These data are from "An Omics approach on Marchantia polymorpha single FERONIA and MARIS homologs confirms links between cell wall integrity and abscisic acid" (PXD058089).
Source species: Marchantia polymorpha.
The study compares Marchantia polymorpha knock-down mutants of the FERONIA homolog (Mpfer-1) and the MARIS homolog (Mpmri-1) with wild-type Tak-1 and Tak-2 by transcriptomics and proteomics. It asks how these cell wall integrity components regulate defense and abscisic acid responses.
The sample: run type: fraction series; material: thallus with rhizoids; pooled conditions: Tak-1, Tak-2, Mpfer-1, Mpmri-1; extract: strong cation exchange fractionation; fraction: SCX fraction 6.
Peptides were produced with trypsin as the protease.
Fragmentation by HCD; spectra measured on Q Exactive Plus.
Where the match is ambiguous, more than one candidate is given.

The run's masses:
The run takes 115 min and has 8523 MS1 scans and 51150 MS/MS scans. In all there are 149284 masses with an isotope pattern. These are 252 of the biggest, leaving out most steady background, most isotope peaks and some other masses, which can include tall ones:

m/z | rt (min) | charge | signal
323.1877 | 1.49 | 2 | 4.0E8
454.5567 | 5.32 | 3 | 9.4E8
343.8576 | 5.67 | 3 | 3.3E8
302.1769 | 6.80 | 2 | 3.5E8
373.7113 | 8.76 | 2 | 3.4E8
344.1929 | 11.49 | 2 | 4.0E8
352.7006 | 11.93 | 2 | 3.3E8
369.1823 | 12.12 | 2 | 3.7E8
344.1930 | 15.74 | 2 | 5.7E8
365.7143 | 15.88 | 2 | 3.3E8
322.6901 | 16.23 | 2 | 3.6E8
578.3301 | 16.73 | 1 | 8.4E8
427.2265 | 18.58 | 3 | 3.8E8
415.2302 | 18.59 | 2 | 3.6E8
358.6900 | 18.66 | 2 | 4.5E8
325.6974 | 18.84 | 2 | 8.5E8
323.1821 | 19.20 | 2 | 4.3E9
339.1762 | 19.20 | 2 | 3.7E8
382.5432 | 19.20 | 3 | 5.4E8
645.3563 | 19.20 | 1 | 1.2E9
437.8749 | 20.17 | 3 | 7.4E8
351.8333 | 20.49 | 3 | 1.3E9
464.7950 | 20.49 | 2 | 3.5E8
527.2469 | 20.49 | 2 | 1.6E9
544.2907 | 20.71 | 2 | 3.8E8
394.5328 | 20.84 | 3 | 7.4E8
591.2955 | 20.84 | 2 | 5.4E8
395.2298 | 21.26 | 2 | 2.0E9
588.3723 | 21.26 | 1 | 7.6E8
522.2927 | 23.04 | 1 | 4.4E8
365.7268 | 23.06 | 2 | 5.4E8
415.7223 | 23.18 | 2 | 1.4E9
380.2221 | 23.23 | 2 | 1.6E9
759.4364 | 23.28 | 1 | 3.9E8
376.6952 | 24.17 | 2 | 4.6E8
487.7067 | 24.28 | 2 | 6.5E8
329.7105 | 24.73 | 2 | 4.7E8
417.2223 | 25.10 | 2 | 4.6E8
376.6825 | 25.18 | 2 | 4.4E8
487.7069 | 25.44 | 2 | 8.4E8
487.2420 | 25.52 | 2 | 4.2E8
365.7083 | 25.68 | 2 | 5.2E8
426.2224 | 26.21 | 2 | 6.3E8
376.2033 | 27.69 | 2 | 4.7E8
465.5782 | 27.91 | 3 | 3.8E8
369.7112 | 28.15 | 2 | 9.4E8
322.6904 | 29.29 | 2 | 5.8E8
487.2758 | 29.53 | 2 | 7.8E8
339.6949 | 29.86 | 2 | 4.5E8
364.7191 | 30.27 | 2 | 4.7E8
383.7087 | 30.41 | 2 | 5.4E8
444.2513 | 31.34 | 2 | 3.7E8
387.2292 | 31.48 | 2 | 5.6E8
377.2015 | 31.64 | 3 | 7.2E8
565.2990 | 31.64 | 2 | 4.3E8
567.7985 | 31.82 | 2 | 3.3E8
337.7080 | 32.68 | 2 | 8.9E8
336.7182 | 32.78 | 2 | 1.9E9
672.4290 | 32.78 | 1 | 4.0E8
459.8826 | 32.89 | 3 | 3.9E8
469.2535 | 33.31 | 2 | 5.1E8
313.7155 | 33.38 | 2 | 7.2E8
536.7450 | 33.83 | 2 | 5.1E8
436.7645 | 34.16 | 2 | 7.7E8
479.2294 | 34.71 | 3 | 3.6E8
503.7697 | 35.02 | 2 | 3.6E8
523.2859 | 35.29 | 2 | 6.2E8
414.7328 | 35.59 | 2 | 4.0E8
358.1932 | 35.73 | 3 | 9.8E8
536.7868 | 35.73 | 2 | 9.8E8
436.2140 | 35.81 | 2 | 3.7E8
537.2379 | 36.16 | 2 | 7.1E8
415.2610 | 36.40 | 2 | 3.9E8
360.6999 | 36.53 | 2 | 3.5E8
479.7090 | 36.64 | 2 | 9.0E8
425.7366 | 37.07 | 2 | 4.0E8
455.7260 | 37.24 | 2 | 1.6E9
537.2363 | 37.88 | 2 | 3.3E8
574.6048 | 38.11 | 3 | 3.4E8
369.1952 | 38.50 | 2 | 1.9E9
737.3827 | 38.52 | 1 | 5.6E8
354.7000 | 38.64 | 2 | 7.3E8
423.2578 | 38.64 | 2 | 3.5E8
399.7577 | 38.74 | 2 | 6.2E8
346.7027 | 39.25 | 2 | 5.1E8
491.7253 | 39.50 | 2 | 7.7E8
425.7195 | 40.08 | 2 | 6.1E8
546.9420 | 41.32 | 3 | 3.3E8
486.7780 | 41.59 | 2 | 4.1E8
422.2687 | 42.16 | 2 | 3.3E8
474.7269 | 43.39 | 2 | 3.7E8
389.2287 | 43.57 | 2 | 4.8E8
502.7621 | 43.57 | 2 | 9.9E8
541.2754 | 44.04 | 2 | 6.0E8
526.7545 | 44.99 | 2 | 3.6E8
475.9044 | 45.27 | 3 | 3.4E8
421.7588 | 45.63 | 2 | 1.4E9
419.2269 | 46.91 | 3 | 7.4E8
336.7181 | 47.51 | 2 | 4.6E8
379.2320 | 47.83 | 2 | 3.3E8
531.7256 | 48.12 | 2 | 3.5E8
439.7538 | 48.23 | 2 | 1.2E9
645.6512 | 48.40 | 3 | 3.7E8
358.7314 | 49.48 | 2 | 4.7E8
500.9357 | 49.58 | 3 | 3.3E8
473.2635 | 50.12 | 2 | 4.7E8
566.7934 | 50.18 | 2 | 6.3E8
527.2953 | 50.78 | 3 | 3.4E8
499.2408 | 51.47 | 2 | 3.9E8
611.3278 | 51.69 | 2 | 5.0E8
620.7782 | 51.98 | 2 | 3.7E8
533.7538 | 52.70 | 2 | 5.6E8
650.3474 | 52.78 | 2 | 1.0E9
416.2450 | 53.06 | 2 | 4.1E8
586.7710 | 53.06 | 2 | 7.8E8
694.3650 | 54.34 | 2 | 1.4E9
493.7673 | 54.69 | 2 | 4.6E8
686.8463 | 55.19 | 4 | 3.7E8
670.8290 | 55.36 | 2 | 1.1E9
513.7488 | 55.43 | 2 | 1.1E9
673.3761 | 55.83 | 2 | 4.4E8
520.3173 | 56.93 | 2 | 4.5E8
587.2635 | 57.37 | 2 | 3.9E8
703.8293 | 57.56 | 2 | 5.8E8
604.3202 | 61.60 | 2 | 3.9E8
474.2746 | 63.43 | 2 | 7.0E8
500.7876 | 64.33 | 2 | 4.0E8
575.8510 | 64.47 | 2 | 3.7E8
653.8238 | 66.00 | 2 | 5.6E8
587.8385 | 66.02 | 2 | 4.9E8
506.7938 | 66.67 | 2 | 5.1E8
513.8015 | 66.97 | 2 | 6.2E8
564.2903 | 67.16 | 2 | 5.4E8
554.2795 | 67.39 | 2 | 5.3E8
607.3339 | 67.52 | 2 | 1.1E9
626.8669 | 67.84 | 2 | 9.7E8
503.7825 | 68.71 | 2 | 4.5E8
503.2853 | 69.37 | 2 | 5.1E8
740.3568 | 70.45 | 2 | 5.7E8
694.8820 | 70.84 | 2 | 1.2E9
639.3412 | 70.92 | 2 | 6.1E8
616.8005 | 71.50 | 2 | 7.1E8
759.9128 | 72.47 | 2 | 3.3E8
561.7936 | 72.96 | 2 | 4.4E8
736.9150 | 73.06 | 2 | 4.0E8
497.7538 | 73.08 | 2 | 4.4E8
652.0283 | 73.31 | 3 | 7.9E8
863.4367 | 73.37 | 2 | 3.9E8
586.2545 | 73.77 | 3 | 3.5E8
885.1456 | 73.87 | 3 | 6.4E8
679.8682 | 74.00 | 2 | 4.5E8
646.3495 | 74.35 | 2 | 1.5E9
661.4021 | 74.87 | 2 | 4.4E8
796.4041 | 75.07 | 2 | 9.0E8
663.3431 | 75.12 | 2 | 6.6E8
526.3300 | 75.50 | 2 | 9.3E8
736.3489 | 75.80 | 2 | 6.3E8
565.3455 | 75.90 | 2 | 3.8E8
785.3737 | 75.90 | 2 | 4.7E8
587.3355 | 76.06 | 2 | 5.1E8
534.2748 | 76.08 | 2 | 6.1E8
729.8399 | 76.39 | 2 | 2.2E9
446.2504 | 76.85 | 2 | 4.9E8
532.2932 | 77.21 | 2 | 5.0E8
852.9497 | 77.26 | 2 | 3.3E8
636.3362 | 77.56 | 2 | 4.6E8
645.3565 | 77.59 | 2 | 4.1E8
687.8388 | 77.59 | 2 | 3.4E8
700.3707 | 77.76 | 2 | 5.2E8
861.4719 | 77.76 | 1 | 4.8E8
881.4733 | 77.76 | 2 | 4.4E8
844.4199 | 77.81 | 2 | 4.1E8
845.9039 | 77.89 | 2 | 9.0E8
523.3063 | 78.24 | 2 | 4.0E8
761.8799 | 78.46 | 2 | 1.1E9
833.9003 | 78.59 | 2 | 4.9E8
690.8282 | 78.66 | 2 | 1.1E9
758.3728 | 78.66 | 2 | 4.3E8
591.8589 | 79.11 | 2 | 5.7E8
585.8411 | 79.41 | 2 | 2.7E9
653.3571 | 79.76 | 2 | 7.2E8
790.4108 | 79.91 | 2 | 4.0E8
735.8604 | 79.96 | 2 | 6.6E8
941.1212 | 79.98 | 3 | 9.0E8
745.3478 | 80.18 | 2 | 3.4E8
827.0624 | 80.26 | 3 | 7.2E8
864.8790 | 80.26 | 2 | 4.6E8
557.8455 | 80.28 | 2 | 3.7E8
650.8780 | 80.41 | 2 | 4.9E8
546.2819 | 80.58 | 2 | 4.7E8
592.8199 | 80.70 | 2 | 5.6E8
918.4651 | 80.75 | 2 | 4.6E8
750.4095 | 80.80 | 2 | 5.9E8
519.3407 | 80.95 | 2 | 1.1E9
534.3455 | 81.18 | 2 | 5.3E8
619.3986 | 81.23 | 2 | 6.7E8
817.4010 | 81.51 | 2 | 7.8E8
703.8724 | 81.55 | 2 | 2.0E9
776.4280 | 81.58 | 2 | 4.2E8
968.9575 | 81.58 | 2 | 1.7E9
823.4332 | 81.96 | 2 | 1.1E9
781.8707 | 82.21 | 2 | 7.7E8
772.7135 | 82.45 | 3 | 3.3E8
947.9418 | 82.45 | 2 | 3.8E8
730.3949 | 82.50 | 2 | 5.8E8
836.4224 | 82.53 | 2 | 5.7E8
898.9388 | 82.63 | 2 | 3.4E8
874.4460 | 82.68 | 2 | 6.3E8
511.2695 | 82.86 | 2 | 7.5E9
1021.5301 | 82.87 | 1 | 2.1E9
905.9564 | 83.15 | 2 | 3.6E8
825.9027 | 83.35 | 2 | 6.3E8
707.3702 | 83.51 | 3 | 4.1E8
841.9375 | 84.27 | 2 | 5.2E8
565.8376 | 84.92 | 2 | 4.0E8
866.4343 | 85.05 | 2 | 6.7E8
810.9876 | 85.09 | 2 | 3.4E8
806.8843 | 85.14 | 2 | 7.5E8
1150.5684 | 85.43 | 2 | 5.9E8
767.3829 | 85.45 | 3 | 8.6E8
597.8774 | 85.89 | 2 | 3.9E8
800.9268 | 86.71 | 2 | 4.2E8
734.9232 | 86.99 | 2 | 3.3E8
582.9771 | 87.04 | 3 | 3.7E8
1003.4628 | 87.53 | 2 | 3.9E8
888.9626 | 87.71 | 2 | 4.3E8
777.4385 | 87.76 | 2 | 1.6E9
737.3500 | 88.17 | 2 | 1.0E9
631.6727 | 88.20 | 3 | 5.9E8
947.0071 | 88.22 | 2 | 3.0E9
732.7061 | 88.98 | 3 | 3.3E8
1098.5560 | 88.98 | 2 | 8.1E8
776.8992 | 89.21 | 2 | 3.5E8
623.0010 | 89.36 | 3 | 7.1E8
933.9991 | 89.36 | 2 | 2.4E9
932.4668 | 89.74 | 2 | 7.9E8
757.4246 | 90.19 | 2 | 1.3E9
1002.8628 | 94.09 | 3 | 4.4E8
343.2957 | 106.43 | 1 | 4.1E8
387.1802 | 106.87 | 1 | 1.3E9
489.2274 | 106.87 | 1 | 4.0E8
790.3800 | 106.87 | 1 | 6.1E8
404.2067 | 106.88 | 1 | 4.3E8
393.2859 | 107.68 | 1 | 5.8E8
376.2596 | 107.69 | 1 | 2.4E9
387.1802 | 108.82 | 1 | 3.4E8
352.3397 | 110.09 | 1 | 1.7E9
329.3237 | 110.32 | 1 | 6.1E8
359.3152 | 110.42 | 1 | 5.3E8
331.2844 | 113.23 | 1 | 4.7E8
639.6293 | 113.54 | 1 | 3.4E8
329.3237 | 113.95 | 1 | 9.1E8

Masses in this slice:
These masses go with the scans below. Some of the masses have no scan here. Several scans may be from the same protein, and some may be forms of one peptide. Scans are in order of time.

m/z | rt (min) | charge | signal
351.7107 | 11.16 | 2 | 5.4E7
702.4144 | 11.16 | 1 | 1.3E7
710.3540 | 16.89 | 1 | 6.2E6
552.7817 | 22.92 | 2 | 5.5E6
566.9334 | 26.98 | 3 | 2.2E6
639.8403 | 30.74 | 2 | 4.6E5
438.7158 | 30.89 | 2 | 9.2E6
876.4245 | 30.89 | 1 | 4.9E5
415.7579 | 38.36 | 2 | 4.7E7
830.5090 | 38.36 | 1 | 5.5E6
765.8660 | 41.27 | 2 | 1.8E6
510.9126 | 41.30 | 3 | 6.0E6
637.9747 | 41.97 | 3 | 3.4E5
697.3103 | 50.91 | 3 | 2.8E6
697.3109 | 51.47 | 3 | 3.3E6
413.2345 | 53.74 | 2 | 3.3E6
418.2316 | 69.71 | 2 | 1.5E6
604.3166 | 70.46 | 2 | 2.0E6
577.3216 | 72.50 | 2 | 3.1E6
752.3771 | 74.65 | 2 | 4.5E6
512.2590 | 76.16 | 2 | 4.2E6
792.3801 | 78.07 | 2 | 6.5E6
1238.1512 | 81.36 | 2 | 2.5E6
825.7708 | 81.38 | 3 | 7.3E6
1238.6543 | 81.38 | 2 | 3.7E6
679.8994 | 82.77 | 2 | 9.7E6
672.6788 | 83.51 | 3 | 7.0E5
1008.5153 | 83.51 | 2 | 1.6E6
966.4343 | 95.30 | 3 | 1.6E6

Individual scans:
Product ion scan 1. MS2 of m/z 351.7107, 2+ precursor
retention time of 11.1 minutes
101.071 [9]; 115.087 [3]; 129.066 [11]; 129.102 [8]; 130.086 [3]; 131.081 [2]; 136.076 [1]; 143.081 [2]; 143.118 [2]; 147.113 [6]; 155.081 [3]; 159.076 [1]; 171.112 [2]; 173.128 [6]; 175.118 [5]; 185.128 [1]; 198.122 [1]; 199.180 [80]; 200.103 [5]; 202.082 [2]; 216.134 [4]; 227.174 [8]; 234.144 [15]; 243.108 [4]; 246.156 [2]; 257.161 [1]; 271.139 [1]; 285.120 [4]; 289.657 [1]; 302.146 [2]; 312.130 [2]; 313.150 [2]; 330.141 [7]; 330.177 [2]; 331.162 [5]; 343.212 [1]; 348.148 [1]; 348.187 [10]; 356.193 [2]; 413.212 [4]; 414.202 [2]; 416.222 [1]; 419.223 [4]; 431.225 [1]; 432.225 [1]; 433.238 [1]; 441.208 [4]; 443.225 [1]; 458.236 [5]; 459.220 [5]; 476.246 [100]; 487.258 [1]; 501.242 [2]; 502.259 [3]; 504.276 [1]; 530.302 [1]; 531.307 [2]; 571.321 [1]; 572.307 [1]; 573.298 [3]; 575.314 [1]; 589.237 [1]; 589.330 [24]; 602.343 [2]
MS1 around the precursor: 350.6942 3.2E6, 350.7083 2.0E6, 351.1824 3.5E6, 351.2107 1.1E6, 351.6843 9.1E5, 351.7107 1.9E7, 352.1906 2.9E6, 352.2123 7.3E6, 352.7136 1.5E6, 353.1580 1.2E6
Ranking:
- LIGANSK - 99%
From: cysteine desulfurase (AXG93_107s1240, A0A176WJF5)
Peak annotations:
mz,ion
147.113,y1
234.144,y2
348.187,y3
419.223,y4
476.246,y5
589.330,y6
227.174,b2
129.102,y1-18
130.086,y1-17
216.134,y2-18
330.177,y3-18
331.162,y3-17
458.236,y5-18
459.220,y5-17
571.321,y6-18
572.307,y6-17
199.180,a2
101.071,internal-GA-28
129.066,internal-GA
143.118,internal-IG-28
171.112,internal-IG
202.082,internal-NS
243.108,internal-GAN
330.141,internal-GANS
356.193,internal-IGAN

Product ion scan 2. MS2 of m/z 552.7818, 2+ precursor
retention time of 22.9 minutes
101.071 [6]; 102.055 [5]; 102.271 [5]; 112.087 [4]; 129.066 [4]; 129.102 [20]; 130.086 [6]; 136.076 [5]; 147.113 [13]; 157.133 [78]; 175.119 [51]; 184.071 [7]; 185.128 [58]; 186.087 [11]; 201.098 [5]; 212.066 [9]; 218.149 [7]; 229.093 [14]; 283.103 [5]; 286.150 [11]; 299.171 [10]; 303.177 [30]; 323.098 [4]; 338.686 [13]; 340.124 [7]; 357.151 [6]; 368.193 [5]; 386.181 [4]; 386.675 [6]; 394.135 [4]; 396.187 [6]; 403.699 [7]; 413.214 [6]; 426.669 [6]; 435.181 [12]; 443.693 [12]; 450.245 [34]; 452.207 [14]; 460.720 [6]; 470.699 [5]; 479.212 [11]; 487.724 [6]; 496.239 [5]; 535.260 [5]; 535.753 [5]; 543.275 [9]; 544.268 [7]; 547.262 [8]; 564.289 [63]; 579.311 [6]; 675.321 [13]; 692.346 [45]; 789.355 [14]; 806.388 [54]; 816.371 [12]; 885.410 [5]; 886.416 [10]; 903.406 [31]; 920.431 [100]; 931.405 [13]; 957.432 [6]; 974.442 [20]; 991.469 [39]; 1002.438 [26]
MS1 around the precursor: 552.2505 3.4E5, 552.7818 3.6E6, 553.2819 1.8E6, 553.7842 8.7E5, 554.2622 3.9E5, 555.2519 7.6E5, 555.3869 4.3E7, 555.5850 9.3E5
Ranking:
- LANNQNFQR - 99%
From: Uncharacterized protein (AXG93_1193s1150, A0A176WKY9)
Peak annotations:
mz,ion
175.119,y1
303.177,y2
450.245,y3
564.289,y4
692.346,y5
806.388,y6
403.699,y6^2
920.431,y7
460.720,y7^2
991.469,y8
496.239,y8^2
185.128,b2
299.171,b3
413.214,b4
286.150,y2-17
547.262,y4-17
675.321,y5-17
789.355,y6-17
903.406,y7-17
452.207,y7-17^2
974.442,y8-17
487.724,y8-17^2
396.187,b4-17
157.133,a2
544.268,prec-17^2
186.087,internal-AN
201.098,internal-NN-28
229.093,internal-NN
357.151,internal-NNQ
101.071,Imm-Q
112.087,Imm-R-17

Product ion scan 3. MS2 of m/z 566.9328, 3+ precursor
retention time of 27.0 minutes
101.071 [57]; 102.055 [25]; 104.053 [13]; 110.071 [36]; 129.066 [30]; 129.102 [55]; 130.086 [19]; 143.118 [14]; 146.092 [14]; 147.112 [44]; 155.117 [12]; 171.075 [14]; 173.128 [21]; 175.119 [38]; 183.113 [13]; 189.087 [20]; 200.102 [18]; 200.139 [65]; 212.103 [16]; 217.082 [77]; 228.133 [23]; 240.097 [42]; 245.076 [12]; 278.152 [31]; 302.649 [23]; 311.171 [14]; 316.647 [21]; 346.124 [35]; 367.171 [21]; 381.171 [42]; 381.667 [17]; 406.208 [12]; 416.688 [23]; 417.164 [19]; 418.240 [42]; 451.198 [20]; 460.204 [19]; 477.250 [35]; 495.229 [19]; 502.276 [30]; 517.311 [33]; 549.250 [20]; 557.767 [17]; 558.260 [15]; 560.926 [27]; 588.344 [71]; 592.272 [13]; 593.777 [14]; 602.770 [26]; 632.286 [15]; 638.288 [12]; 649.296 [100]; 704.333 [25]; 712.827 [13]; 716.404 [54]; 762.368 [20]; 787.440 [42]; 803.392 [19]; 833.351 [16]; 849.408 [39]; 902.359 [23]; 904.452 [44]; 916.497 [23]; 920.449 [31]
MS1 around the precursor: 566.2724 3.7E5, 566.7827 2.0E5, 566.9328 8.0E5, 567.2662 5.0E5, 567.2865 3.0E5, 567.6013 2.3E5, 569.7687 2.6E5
Ranking:
- QQQQHEASLGDAQMK - 99%
From: Uncharacterized protein (AXG93_900s1020, A0A176W237)
Peak annotations:
mz,ion
147.112,y1
278.152,y2
406.208,y3
477.250,y4
592.272,y5
649.296,y6
762.368,y7
849.408,y8
920.449,y9
593.777,y11^2
129.102,y1-18
130.086,y1-17
712.827,y13-18^2
240.097,b2-17
367.171,b3-18
495.229,b4-18
632.286,b5-18
316.647,b5-18^2
381.171,b6-18^2
833.351,b7-17
416.688,b7-18^2
460.204,b8-18^2
602.770,b11-18^2
638.288,b12-18^2
101.071,a1
560.926,prec-18^3
200.102,internal-AQ
102.055,Imm-E
104.053,Imm-M
110.071,Imm-H

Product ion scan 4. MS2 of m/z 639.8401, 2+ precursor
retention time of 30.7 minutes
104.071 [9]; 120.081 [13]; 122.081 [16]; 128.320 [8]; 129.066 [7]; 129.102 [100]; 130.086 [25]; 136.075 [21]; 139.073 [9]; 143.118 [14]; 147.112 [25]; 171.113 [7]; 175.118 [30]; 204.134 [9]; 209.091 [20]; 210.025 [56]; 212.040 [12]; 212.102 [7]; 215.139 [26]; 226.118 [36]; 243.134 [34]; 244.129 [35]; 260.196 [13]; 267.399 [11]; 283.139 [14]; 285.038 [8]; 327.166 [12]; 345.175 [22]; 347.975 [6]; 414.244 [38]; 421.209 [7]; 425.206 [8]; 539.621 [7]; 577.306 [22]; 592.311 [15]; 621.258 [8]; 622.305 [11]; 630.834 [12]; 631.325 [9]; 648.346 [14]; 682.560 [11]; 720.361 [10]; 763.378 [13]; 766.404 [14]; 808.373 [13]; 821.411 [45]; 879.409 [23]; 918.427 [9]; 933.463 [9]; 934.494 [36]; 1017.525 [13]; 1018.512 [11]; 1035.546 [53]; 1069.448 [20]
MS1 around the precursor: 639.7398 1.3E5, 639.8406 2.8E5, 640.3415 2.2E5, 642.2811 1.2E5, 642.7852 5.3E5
Ranking:
- DKTLTQTC(cam)ALK - 99%
From: EF-hand domain-containing protein (MARPO_0012s0027, A0A2R6XIX8)
Peak annotations:
mz,ion
147.112,y1
260.196,y2
592.311,y5
720.361,y6
821.411,y7
934.494,y8
1035.546,y9
244.129,b2
345.175,b3
129.102,y1-18
130.086,y1-17
1017.525,y9-18
1018.512,y9-17
226.118,b2-18
327.166,b3-18
630.834,prec-18^2
631.325,prec-17^2

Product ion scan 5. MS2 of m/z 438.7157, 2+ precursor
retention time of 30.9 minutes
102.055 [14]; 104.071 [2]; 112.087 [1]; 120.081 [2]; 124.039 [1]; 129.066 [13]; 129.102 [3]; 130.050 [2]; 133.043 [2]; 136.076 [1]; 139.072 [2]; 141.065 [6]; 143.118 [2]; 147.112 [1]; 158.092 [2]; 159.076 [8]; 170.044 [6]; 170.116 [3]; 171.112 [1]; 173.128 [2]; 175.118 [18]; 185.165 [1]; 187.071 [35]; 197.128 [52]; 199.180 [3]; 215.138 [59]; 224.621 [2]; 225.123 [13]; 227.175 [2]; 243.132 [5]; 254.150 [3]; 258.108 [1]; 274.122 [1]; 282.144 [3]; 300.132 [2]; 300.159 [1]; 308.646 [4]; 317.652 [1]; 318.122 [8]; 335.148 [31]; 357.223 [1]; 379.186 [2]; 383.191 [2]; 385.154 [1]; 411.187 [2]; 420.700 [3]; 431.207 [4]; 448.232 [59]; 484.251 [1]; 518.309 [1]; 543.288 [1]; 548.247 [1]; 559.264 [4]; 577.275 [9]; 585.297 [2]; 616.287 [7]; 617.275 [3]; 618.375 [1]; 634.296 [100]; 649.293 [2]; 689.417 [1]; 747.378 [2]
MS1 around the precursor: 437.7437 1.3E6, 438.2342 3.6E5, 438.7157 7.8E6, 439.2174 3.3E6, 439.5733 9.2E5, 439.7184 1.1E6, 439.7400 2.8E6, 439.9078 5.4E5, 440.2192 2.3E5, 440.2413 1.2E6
Ranking:
- EIGEIC(cam)R - 99%
From: cysteine desulfurase (AXG93_107s1240, A0A176WJF5)
Peak annotations:
mz,ion
175.118,y1
335.148,y2
448.232,y3
577.275,y4
634.296,y5
317.652,y5^2
747.378,y6
243.132,b2
158.092,y1-17
318.122,y2-17
431.207,y3-17
559.264,y4-18
616.287,y5-18
617.275,y5-17
308.646,y5-18^2
225.123,b2-18
282.144,b3-18
411.187,b4-18
102.055,a1
215.138,a2
143.118,internal-IG-28
159.076,internal-GE-28
171.112,internal-IG
187.071,internal-GE
274.122,internal-IC(cam)
112.087,Imm-R-17
133.043,Imm-C(cam)

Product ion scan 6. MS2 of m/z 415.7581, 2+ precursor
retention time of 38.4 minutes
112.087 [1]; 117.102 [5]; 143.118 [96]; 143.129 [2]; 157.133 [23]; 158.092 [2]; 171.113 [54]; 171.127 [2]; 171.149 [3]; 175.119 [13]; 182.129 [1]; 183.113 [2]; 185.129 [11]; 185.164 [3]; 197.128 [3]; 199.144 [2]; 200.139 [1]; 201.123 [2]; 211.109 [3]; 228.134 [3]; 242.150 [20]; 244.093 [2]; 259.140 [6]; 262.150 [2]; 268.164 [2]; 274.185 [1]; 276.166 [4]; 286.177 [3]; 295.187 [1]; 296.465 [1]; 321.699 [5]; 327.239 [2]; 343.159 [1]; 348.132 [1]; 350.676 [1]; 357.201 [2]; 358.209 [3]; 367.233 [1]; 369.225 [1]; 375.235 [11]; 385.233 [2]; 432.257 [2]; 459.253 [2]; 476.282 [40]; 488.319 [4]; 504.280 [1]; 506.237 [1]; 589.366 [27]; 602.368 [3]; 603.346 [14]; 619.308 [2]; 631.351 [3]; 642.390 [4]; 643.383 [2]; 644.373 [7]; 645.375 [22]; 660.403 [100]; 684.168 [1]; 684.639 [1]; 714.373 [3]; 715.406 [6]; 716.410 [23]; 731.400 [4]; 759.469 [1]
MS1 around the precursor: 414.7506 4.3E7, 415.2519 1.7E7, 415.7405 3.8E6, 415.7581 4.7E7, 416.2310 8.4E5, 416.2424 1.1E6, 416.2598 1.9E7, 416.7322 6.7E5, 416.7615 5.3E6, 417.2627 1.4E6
Ranking:
- AVALTVTR - 99%
From: cysteine desulfurase (AXG93_107s1240, A0A176WJF5)
Peak annotations:
mz,ion
175.119,y1
276.166,y2
375.235,y3
476.282,y4
589.366,y5
295.187,y5^2
660.403,y6
759.469,y7
171.113,b2
242.150,b3
158.092,y1-17
259.140,y2-17
358.209,y3-17
459.253,y4-17
642.390,y6-18
321.699,y6-18^2
143.118,a2
157.133,internal-AL-28
183.113,internal-TV-18
185.129,internal-AL
201.123,internal-TV
268.164,internal-ALT-18
286.177,internal-ALT
112.087,Imm-R-17
Probably mixed in: VQDLLSR (2+), giving b2 228.134, y2 262.150, b3 343.159, y4 488.319, y5 603.346, y6 731.400

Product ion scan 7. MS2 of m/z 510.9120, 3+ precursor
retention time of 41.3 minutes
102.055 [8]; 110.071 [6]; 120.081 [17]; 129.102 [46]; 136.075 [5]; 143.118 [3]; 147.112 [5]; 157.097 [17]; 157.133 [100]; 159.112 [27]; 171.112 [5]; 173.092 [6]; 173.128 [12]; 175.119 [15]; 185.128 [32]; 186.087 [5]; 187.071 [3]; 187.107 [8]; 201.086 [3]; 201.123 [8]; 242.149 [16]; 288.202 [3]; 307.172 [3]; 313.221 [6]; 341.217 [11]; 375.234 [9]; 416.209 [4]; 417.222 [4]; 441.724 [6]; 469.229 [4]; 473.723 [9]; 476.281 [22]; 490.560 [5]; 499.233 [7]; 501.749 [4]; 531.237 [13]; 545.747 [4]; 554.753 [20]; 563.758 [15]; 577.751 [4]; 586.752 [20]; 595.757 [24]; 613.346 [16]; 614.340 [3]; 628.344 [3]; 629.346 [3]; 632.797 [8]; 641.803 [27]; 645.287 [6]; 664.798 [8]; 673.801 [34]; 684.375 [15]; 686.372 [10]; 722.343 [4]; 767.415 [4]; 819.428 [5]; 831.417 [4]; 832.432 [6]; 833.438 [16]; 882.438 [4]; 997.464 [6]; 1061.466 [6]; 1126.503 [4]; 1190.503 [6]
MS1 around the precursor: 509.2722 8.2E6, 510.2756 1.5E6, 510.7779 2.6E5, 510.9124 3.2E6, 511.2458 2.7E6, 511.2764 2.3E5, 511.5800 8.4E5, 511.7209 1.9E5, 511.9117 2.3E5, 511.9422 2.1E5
Ranking:
- ALGVEDDM(ox)AHTSIR - 99%
From: cysteine desulfurase (AXG93_107s1240, A0A176WJF5)
Peak annotations:
mz,ion
175.119,y1
288.202,y2
375.234,y3
476.281,y4
613.346,y5
307.172,y5^2
684.375,y6
831.417,y7
416.209,y7^2
473.723,y8^2
1061.466,y9
531.237,y9^2
1190.503,y10
595.757,y10^2
645.287,y11^2
673.801,y12^2
185.128,b2
242.149,b3
341.217,b4
767.415,y7-64
882.438,y8-64
441.724,y8-64^2
997.464,y9-64
1126.503,y10-64
563.758,y10-64^2
586.752,y10-18^2
641.803,y12-64^2
664.798,y12-18^2
157.133,a2
313.221,a4
129.102,internal-GV-28
143.118,internal-LG-28
157.097,internal-GV
171.112,internal-LG
173.128,internal-SI-28
201.123,internal-SI
102.055,Imm-E
110.071,Imm-H

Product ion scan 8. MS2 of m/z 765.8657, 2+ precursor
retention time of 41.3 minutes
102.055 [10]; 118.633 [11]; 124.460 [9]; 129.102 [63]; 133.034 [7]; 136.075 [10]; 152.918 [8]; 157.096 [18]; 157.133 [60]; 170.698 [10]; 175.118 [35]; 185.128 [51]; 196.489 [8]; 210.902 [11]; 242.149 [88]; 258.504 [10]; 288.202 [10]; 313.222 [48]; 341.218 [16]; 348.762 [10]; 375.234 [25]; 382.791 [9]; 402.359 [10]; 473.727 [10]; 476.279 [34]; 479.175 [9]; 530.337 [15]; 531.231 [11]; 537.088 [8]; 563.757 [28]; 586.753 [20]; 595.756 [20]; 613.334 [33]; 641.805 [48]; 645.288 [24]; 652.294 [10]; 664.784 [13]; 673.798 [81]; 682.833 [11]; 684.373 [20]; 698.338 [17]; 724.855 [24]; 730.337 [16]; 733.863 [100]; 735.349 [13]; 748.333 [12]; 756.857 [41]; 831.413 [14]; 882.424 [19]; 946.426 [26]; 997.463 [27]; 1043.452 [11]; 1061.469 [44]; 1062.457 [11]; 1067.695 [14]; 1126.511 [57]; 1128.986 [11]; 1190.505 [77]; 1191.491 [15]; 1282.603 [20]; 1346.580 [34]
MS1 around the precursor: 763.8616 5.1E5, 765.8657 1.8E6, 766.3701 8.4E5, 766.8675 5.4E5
The same neutral mass as scan 7, in a different charge state and at about the same time. Shared peaks include scan 7's y7, y8^2, y9, y9^2, y10, y10^2, y11^2 and y12^2.
Ranking:
- ALGVEDDM(ox)AHTSIR - 99%
From: cysteine desulfurase (AXG93_107s1240, A0A176WJF5)
Peak annotations:
mz,ion
175.118,y1
288.202,y2
375.234,y3
476.279,y4
613.334,y5
684.373,y6
831.413,y7
946.426,y8
473.727,y8^2
1061.469,y9
531.231,y9^2
1190.505,y10
595.756,y10^2
645.288,y11^2
1346.580,y12
673.798,y12^2
730.337,y13^2
185.128,b2
242.149,b3
341.218,b4
997.463,y9-64
1043.452,y9-18
1126.511,y10-64
563.757,y10-64^2
586.753,y10-18^2
1282.603,y12-64
641.805,y12-64^2
664.784,y12-18^2
157.133,a2
313.222,a4
733.863,prec-64^2
756.857,prec-18^2
129.102,internal-GV-28
157.096,internal-GV
102.055,Imm-E

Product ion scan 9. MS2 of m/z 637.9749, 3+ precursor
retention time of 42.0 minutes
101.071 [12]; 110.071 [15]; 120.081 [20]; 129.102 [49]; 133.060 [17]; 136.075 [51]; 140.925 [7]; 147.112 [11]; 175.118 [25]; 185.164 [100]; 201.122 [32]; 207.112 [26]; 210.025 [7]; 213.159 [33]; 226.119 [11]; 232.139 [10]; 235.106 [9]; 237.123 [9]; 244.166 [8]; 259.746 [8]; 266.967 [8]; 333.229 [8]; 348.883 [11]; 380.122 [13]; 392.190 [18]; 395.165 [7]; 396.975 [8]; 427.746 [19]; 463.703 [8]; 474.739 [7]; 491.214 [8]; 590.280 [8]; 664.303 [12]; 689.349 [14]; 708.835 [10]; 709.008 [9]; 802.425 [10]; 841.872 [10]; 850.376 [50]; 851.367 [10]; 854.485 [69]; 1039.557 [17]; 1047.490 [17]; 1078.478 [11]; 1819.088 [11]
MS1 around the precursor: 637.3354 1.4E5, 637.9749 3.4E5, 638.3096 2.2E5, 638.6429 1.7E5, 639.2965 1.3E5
Ranking: none found

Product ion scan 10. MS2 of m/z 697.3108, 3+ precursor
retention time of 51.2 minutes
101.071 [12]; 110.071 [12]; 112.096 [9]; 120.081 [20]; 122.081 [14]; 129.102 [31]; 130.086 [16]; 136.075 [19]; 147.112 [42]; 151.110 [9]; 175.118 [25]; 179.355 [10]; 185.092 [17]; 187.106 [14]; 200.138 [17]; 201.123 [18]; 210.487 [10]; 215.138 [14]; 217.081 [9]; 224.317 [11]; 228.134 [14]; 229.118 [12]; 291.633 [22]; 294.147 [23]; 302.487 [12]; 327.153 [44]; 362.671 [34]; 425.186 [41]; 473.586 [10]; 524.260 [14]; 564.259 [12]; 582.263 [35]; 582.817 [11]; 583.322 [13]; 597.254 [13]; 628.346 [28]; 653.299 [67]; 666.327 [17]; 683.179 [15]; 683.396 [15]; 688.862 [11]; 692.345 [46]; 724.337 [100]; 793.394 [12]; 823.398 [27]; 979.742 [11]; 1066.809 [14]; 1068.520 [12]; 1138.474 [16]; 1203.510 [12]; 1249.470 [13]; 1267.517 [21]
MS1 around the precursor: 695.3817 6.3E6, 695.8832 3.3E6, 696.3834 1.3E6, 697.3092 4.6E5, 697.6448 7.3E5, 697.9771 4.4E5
Ranking:
- HSGASAAAAVEDDDTPAVMM(ox)K - 95%
From: cysteine desulfurase (AXG93_107s1240, A0A176WJF5)
Peak annotations:
mz,ion
147.112,y1
294.147,y2
425.186,y3
524.260,y4
692.345,y6
793.394,y7
1138.474,y10
1267.517,y11
582.263,b7
291.633,b7^2
653.299,b8
327.153,b8^2
724.337,b9
362.671,b9^2
823.398,b10
129.102,y1-18
130.086,y1-17
628.346,y6-64
1203.510,y11-64
201.123,internal-VE-28
217.081,internal-DT
229.118,internal-VE
110.071,Imm-H

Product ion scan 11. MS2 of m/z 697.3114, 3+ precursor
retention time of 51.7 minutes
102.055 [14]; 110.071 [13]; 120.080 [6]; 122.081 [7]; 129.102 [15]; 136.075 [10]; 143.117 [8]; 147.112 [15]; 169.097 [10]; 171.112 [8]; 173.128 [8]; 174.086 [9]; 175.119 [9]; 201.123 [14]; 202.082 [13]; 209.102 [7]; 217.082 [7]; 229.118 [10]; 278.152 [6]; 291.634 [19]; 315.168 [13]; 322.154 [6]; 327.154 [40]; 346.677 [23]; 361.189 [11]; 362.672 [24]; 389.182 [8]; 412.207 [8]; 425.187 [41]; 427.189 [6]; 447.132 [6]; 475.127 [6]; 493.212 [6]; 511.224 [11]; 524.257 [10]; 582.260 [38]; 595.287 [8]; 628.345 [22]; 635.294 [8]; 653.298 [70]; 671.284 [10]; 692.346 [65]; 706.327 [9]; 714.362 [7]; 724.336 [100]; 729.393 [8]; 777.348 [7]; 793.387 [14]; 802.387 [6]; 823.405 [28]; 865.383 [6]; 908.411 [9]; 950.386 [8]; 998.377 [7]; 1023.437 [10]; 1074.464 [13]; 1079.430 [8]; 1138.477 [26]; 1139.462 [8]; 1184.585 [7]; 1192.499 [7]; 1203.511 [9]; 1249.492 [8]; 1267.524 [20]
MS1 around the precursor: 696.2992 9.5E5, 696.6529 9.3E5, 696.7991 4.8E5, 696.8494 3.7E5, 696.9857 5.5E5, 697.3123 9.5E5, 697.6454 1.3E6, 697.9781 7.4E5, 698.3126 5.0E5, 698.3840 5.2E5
The same precursor as scan 10. A modification may sit on another residue here, which would move the fragments between the two sites. Shared peaks include that scan's b10, y1, y3, y4, y6, y7, y10 and y11.
Ranking:
- HSGASAAAAVEDDDTPAVM(ox)MK - 90%
- HSGASAAAAVEDDDTPAVMM(ox)K - 10%
Localization is not certain.
From: cysteine desulfurase (AXG93_107s1240, A0A176WJF5)
Peak annotations, taking the likeliest candidate:
mz,ion
147.112,y1
278.152,y2
425.187,y3
524.257,y4
595.287,y5
692.346,y6
346.677,y6^2
793.387,y7
908.411,y8
1023.437,y9
1138.477,y10
1267.524,y11
511.224,b6
582.260,b7
291.634,b7^2
653.298,b8
327.154,b8^2
724.336,b9
362.672,b9^2
823.405,b10
412.207,b10^2
129.102,y1-18
361.189,y3-64
628.345,y6-64
729.393,y7-64
1203.511,y11-64
1249.492,y11-18
493.212,b6-18
635.294,b8-18
706.327,b9-18
143.117,internal-AV-28
169.097,internal-PA
171.112,internal-AV
201.123,internal-VE-28
217.082,internal-DT
229.118,internal-VE
447.132,internal-DDDT
475.127,internal-EDDD
102.055,Imm-E
110.071,Imm-H

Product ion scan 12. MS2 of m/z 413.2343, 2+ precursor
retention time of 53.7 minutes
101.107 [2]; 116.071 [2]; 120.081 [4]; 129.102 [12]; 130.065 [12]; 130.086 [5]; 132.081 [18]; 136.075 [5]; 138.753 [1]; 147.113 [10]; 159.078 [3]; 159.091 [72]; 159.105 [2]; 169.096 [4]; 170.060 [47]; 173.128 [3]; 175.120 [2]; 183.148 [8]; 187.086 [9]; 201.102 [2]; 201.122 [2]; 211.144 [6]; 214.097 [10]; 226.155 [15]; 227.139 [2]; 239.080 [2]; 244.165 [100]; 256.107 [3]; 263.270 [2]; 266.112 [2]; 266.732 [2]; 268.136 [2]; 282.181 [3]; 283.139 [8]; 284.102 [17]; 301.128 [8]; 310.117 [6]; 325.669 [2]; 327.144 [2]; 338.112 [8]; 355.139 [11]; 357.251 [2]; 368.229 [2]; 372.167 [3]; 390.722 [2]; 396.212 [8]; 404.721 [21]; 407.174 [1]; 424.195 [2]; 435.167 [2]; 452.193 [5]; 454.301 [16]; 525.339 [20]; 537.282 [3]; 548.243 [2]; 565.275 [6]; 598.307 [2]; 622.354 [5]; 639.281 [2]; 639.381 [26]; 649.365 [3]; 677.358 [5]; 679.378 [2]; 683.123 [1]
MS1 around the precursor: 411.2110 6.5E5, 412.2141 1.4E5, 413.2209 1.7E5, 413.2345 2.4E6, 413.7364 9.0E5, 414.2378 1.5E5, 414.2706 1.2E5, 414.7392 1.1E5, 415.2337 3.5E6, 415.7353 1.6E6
Ranking:
- WNAPIPK - 99%
From: Leucine-rich repeat-containing N-terminal plant-type domain-containing protein (AXG93_3776s1040, A0A176VWY2)
Peak annotations:
mz,ion
147.113,y1
244.165,y2
357.251,y3
454.301,y4
525.339,y5
639.381,y6
301.128,b2
372.167,b3
129.102,y1-18
130.086,y1-17
226.155,y2-18
227.139,y2-17
622.354,y6-17
284.102,b2-17
355.139,b3-17
452.193,b4-17
565.275,b5-17
404.721,prec-17^2
169.096,internal-AP
183.148,internal-PI-28
211.144,internal-PI
282.181,internal-API
283.139,internal-NAP
101.107,Imm-K
159.091,Imm-W

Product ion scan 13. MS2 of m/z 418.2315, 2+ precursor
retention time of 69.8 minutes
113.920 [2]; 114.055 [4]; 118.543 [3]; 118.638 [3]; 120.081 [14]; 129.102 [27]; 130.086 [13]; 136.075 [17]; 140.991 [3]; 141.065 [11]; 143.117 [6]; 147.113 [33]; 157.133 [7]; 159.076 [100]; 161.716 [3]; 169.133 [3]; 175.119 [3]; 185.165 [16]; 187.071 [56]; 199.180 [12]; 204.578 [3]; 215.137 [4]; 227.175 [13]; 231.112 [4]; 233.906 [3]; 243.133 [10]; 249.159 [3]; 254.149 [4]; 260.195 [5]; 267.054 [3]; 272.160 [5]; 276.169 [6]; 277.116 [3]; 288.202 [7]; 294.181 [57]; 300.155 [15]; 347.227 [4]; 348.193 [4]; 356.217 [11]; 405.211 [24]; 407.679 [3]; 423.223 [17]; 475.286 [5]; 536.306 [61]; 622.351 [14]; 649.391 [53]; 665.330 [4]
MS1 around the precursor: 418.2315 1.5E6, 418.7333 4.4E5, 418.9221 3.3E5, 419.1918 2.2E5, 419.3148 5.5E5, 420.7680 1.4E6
Ranking:
- DALLEFK - 98%
From: Leucine-rich repeat-containing N-terminal plant-type domain-containing protein (AXG93_3776s1040, A0A176VWY2)
Peak annotations:
mz,ion
147.113,y1
294.181,y2
423.223,y3
536.306,y4
649.391,y5
187.071,b2
300.155,b3
129.102,y1-18
130.086,y1-17
276.169,y2-18
405.211,y3-18
159.076,a2
272.160,a3
199.180,internal-LL-28
215.137,internal-LE-28
227.175,internal-LL
243.133,internal-LE
277.116,internal-EF
356.217,internal-LLE
120.081,Imm-F

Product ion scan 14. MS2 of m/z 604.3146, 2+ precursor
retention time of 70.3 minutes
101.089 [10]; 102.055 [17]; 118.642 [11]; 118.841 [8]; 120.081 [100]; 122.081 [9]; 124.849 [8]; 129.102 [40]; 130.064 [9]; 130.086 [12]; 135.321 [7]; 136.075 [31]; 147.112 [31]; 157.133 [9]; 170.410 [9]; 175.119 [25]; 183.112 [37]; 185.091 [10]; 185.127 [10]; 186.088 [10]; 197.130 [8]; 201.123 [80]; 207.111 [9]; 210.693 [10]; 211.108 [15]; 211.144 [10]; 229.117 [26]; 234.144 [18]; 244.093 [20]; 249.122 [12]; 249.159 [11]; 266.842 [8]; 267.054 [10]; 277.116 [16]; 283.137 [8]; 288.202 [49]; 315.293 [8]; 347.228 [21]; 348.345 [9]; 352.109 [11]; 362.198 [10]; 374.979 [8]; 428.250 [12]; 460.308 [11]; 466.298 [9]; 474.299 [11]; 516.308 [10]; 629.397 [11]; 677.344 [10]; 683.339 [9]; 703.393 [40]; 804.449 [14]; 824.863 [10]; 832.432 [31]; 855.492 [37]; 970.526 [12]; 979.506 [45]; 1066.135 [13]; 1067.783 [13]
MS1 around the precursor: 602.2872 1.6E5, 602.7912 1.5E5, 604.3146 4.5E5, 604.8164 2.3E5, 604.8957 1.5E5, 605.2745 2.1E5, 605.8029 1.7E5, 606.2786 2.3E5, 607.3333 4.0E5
Ranking:
- EVFENELLSK - 99%
From: C2 NT-type domain-containing protein (Mp_4g12160, A0AAF6B926)
Peak annotations:
mz,ion
147.112,y1
234.144,y2
347.228,y3
460.308,y4
703.393,y6
832.432,y7
979.506,y8
229.117,b2
129.102,y1-18
130.086,y1-17
211.108,b2-18
102.055,a1
201.123,a2
244.093,internal-EN
249.122,internal-FE-28
277.116,internal-FE
120.081,Imm-F

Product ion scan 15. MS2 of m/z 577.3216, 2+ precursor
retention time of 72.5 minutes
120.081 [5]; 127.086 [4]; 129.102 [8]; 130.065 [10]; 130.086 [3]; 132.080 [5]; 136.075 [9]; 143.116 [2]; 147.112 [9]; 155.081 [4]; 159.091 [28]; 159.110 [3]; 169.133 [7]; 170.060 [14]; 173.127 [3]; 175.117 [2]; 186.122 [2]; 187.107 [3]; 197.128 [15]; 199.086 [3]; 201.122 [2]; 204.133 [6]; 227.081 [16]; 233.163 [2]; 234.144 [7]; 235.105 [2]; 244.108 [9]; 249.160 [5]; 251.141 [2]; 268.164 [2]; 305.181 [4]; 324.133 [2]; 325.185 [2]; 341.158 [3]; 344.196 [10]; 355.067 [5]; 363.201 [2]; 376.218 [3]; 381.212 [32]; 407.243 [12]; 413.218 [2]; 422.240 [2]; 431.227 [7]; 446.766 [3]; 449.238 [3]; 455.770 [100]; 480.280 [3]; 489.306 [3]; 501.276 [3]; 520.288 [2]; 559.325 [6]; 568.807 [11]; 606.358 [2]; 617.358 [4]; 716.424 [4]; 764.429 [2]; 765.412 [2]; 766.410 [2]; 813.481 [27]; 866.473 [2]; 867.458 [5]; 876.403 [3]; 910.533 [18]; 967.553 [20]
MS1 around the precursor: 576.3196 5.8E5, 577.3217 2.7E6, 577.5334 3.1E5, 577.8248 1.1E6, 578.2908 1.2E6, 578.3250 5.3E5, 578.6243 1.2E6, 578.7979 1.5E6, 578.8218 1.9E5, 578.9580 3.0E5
Ranking:
- WGPPVQLATGK - 99%
From: DUF7148 domain-containing protein (AXG93_2423s1330, A0A176VNR8)
Peak annotations:
mz,ion
147.112,y1
204.133,y2
305.181,y3
376.218,y4
489.306,y5
617.358,y6
716.424,y7
813.481,y8
407.243,y8^2
910.533,y9
455.770,y9^2
967.553,y10
244.108,b2
341.158,b3
129.102,y1-18
130.086,y1-17
186.122,y2-18
187.107,y2-17
446.766,y9-18^2
568.807,prec-17^2
127.086,internal-GP-28
155.081,internal-GP
169.133,internal-PV-28
197.128,internal-PV
325.185,internal-PVQ
422.240,internal-PPVQ
606.358,internal-PPVQLA
159.091,Imm-W

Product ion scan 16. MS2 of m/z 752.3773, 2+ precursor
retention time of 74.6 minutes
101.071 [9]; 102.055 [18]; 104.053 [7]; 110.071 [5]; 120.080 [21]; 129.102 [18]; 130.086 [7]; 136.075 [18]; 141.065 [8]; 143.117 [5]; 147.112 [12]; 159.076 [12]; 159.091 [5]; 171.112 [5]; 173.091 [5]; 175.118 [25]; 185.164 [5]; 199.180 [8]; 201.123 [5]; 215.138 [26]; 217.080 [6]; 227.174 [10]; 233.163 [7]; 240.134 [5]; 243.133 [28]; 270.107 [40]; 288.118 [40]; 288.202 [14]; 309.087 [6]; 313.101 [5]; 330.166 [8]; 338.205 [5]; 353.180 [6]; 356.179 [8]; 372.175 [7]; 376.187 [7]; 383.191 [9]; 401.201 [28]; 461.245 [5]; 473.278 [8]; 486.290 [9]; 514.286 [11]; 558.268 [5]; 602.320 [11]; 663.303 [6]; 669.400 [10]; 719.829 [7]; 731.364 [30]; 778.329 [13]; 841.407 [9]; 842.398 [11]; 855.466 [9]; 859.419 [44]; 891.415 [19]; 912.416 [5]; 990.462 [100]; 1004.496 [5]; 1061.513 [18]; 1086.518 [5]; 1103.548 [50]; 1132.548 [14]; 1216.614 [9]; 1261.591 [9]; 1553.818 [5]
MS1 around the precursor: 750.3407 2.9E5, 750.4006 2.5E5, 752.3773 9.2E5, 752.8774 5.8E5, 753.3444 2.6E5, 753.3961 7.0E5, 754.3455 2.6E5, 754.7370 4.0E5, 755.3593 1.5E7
Ranking:
- ASELLMQEENALR - 99%
From: Uncharacterized protein (AXG93_2899s1100, A0A176VCQ9)
Peak annotations:
mz,ion
175.118,y1
288.202,y2
473.278,y4
602.320,y5
731.364,y6
859.419,y7
990.462,y8
1103.548,y9
1216.614,y10
159.076,b2
288.118,b3
401.201,b4
514.286,b5
841.407,y7-18
842.398,y7-17
1086.518,y9-17
141.065,b2-18
270.107,b3-18
383.191,b4-18
486.290,a5
199.180,internal-LL-28
215.138,internal-EL-28
217.080,internal-SE
227.174,internal-LL
243.133,internal-EL
330.166,internal-SEL
101.071,Imm-Q
102.055,Imm-E
104.053,Imm-M

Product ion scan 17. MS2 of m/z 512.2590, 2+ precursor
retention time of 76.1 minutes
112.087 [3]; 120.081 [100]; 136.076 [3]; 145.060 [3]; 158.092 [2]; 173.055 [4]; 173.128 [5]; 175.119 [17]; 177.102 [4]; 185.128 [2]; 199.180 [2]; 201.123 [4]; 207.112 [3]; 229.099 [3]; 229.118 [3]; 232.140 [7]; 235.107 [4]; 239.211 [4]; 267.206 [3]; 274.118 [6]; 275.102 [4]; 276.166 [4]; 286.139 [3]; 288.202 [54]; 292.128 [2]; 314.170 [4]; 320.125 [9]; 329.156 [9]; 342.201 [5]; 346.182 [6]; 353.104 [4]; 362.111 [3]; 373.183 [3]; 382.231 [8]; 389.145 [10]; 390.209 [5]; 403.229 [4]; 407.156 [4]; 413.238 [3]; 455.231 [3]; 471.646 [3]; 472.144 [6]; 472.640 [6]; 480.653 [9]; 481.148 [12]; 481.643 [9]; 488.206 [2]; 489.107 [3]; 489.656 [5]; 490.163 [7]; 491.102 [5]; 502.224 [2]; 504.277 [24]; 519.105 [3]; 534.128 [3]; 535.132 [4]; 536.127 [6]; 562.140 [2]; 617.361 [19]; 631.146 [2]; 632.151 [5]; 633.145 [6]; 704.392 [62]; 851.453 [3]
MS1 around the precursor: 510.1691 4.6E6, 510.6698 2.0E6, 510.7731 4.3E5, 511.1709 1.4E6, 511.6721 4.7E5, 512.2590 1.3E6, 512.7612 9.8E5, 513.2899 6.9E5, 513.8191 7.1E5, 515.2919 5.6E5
Ranking:
- DGFSITDIR - 99%
From: Uncharacterized protein (AXG93_2899s1100, A0A176VCQ9)
Peak annotations:
mz,ion
175.119,y1
288.202,y2
403.229,y3
504.277,y4
617.361,y5
704.392,y6
851.453,y7
173.055,b2
320.125,b3
407.156,b4
158.092,y1-17
389.145,b4-18
502.224,b5-18
145.060,a2
292.128,a3
173.128,internal-SI-28
201.123,internal-SI
207.112,internal-FS-28
229.118,internal-DI
235.107,internal-FS
112.087,Imm-R-17
120.081,Imm-F

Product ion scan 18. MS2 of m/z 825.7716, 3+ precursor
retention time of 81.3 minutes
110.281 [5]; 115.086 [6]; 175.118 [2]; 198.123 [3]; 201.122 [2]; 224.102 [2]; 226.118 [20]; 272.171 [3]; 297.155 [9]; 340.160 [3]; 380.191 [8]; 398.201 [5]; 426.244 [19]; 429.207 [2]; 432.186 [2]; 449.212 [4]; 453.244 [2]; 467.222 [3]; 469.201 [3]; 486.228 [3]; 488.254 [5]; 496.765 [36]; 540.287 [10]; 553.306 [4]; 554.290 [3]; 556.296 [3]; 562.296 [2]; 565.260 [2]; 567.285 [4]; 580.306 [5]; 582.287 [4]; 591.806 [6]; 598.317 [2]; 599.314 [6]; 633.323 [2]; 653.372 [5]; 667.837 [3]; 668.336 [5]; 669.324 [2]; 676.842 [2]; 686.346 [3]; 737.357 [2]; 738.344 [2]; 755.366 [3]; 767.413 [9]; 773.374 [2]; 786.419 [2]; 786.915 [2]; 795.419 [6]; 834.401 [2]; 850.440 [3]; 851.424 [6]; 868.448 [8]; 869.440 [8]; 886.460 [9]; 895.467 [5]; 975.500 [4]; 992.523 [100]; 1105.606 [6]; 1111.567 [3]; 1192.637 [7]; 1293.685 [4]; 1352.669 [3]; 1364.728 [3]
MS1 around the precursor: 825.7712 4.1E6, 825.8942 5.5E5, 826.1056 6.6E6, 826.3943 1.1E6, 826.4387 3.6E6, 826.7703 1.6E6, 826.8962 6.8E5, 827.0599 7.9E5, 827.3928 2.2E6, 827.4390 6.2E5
Ranking:
- LSNNGLSSLPQATSLPQNLNPGPR - 99%
From: Leucine-rich repeat-containing N-terminal plant-type domain-containing protein (AXG93_3776s1040, A0A176VWY2)
Peak annotations:
mz,ion
175.118,y1
272.171,y2
426.244,y4
540.287,y5
653.372,y6
767.413,y7
895.467,y8
992.523,y9
496.765,y9^2
1105.606,y10
553.306,y10^2
1192.637,y11
1293.685,y12
1364.728,y13
795.419,y15^2
201.122,b2
429.207,b4
486.228,b5
599.314,b6
686.346,b7
773.374,b8
886.460,b9
1111.567,b11
975.500,y9-17
488.254,y9-17^2
786.419,y15-18^2
297.155,b3-18
469.201,b5-17
582.287,b6-17
668.336,b7-18
669.324,b7-17
755.366,b8-18
868.448,b9-18
869.440,b9-17
1352.669,b14-18
198.123,internal-PQ-28
226.118,internal-PQ
340.160,internal-PQN
398.201,internal-PQAT
453.244,internal-LPQN
567.285,internal-PQNLN
598.317,internal-PQATSL
786.915,y15-18^2 isotope

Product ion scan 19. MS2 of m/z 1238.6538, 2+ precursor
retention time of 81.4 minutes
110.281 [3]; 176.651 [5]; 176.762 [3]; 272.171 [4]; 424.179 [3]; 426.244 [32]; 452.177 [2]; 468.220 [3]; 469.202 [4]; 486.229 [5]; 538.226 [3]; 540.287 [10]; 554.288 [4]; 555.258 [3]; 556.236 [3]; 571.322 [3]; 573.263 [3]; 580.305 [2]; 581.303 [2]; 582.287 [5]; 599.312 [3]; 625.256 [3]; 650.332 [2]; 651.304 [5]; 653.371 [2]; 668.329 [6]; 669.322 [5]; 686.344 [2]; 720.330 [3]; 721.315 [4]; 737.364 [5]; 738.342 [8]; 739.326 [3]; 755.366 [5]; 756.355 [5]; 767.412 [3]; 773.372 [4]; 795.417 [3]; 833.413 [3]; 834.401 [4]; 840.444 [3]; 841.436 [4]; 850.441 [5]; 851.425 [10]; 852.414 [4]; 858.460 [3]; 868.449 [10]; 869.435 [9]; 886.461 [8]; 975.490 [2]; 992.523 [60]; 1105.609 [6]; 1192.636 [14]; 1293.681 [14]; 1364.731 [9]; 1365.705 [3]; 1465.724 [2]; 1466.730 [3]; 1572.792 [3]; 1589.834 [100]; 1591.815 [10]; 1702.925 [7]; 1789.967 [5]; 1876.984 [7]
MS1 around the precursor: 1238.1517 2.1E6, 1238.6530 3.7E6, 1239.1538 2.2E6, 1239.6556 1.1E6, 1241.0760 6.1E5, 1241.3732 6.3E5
Ranking:
- LSNNGLSSLPQATSLPQNLNPGPR isolated at M+1 - 99%
From: Leucine-rich repeat-containing N-terminal plant-type domain-containing protein (AXG93_3776s1040, A0A176VWY2)
Peak annotations:
mz,ion
272.171,y2
426.244,y4
540.287,y5
653.371,y6
767.412,y7
992.523,y9
1105.609,y10
1192.636,y11
1293.681,y12
1364.731,y13
1589.834,y15
795.417,y15^2
1702.925,y16
1876.984,y18
486.229,b5
599.312,b6
686.344,b7
773.372,b8
886.461,b9
975.490,y9-17
1572.792,y15-17
468.220,b5-18
469.202,b5-17
581.303,b6-18
582.287,b6-17
668.329,b7-18
669.322,b7-17
755.366,b8-18
756.355,b8-17
868.449,b9-18
869.435,b9-17
1466.730,b15-17
571.322,a6
858.460,a9

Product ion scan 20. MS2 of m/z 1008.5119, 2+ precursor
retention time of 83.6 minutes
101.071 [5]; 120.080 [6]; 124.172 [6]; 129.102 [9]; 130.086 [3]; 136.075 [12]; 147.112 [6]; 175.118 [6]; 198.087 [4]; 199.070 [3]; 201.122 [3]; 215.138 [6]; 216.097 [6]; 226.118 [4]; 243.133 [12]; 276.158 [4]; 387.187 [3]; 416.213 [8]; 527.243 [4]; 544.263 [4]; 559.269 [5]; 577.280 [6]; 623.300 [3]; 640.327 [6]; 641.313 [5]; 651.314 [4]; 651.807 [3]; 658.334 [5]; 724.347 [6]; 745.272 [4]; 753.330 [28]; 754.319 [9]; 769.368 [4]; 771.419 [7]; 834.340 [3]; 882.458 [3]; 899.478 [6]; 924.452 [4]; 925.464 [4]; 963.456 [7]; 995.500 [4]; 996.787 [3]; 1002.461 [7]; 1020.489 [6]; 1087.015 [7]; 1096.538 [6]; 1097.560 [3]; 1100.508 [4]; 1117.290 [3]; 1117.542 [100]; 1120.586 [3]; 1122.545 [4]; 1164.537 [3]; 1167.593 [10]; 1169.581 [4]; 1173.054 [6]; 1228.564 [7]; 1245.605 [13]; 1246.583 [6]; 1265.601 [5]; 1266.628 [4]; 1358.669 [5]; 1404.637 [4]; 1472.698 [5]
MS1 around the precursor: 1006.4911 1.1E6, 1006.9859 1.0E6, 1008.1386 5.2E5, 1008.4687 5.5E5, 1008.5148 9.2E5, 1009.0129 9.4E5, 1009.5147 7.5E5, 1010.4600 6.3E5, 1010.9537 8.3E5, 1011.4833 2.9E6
Ranking:
- LEISTNLQPGPIPSSFC(cam)R - 90%
From: Leucine-rich repeat-containing N-terminal plant-type domain-containing protein (AXG93_3776s1040, A0A176VWY2)
Peak annotations:
mz,ion
175.118,y1
753.330,y6
963.456,y8
1020.489,y9
1117.542,y10
559.269,y10^2
1245.605,y11
623.300,y11^2
1358.669,y12
1472.698,y13
243.133,b2
658.334,b6
771.419,b7
899.478,b8
1002.461,y9-18
1100.508,y10-17
1228.564,y11-17
640.327,b6-18
641.313,b6-17
882.458,b8-17
215.138,a2
198.087,internal-TN-18
201.122,internal-IS
216.097,internal-TN
226.118,internal-QP
416.213,internal-ISTN
101.071,Imm-Q
120.080,Imm-F

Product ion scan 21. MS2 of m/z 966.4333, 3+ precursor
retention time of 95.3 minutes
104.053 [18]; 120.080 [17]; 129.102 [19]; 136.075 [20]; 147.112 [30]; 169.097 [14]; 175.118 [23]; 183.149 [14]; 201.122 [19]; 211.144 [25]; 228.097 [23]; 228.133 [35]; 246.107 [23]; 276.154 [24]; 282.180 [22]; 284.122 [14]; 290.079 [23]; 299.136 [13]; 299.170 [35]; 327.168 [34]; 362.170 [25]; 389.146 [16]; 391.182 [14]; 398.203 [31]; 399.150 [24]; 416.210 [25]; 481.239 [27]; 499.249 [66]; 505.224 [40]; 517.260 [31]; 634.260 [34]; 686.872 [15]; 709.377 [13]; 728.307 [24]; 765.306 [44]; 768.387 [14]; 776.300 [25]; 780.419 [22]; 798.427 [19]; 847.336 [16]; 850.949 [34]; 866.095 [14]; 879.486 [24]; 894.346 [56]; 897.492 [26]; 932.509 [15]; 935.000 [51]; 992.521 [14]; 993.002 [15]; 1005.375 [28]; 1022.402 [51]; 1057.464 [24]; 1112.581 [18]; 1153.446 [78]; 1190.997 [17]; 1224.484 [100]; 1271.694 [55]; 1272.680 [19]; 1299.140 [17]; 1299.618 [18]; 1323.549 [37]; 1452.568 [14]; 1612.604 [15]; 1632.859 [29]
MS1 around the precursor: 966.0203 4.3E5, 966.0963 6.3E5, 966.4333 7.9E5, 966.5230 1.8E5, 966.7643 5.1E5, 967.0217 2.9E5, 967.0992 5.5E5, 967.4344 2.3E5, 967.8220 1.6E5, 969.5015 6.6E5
Ranking:
- SGTVATPLAVGMGAAC(cam)EVAMQEMENDEK isolated at M+1 - 99%
From: cysteine desulfurase (AXG93_107s1240, A0A176WJF5)
Peak annotations:
mz,ion
147.112,y1
276.154,y2
391.182,y3
505.224,y4
634.260,y5
765.306,y6
894.346,y7
1022.402,y8
1153.446,y9
1224.484,y10
1323.549,y11
1612.604,y13
246.107,b3
416.210,b5
517.260,b6
798.427,b9
897.492,b10
129.102,y1-18
1005.375,y8-17
228.097,b3-18
327.168,b4-18
398.203,b5-18
499.249,b6-18
709.377,b8-18
780.419,b9-18
879.486,b10-18
183.149,internal-PL-28
201.122,internal-TV
211.144,internal-PL
228.133,internal-AVG
282.180,internal-PLA
290.079,internal-C(cam)E
389.146,internal-C(cam)EV
104.053,Imm-M

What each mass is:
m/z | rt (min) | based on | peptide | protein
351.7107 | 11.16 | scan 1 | LIGANSK | cysteine desulfurase (A0A176WJF5)
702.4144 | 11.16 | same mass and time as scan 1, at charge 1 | LIGANSK | cysteine desulfurase (A0A176WJF5)
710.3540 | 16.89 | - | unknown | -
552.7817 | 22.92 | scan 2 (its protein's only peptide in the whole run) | LANNQNFQR | Uncharacterized protein (A0A176WKY9) (rests on one peptide)
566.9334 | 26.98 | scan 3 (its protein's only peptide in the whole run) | QQQQHEASLGDAQMK | Uncharacterized protein (A0A176W237) (rests on one peptide)
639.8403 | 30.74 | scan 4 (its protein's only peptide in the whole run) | DKTLTQTC(cam)ALK | EF-hand domain-containing protein (A0A2R6XIX8) (rests on one peptide)
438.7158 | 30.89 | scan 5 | EIGEIC(cam)R | cysteine desulfurase (A0A176WJF5)
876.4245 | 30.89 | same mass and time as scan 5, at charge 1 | EIGEIC(cam)R | cysteine desulfurase (A0A176WJF5)
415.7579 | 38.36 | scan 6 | AVALTVTR | cysteine desulfurase (A0A176WJF5)
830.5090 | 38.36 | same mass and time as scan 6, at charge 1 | AVALTVTR | cysteine desulfurase (A0A176WJF5)
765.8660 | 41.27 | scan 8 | ALGVEDDM(ox)AHTSIR | cysteine desulfurase (A0A176WJF5)
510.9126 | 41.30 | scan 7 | ALGVEDDM(ox)AHTSIR | cysteine desulfurase (A0A176WJF5)
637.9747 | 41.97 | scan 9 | unknown | -
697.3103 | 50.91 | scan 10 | HSGASAAAAVEDDDTPAVMM(ox)K | cysteine desulfurase (A0A176WJF5)
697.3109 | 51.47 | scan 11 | HSGASAAAAVEDDDTPAVM(ox)MK (site uncertain) | cysteine desulfurase (A0A176WJF5)
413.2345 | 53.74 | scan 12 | WNAPIPK | Leucine-rich repeat-containing N-terminal plant-type domain-containing protein (A0A176VWY2)
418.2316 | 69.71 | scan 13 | DALLEFK | Leucine-rich repeat-containing N-terminal plant-type domain-containing protein (A0A176VWY2)
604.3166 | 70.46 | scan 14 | EVFENELLSK | C2 NT-type domain-containing protein (A0AAF6B926)
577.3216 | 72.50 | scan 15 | WGPPVQLATGK | DUF7148 domain-containing protein (A0A176VNR8)
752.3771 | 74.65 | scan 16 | ASELLMQEENALR | Uncharacterized protein (A0A176VCQ9)
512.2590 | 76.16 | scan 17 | DGFSITDIR | Uncharacterized protein (A0A176VCQ9)
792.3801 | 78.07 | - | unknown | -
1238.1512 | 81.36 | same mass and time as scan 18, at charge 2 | LSNNGLSSLPQATSLPQNLNPGPR | Leucine-rich repeat-containing N-terminal plant-type domain-containing protein (A0A176VWY2)
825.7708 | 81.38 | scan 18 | LSNNGLSSLPQATSLPQNLNPGPR | Leucine-rich repeat-containing N-terminal plant-type domain-containing protein (A0A176VWY2)
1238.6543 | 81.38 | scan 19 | LSNNGLSSLPQATSLPQNLNPGPR isolated at M+1 | Leucine-rich repeat-containing N-terminal plant-type domain-containing protein (A0A176VWY2)
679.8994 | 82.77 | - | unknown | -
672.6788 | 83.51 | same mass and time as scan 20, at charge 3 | LEISTNLQPGPIPSSFC(cam)R | Leucine-rich repeat-containing N-terminal plant-type domain-containing protein (A0A176VWY2)
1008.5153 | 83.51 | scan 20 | LEISTNLQPGPIPSSFC(cam)R | Leucine-rich repeat-containing N-terminal plant-type domain-containing protein (A0A176VWY2)
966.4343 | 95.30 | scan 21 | SGTVATPLAVGMGAAC(cam)EVAMQEMENDEK isolated at M+1 | cysteine desulfurase (A0A176WJF5)

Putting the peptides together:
- Scans 1, 5, 6, 7, 8, 10, 11 and 21: 6 peptides of cysteine desulfurase (AXG93_107s1240, A0A176WJF5). These scans cover residues 48-68, 131-137, 235-241, 311-338, 412-425 and 440-447 of its 641 residues.
- Scans 12, 13, 18, 19 and 20: 4 peptides of Leucine-rich repeat-containing N-terminal plant-type domain-containing protein (AXG93_3776s1040, A0A176VWY2). These scans cover residues 30-36, 124-130, 165-182 and 403-426 of its 595 residues.
- Scans 16 and 17: 2 peptides of Uncharacterized protein (AXG93_2899s1100, A0A176VCQ9). These scans cover residues 364-372 and 462-474 of its 557 residues.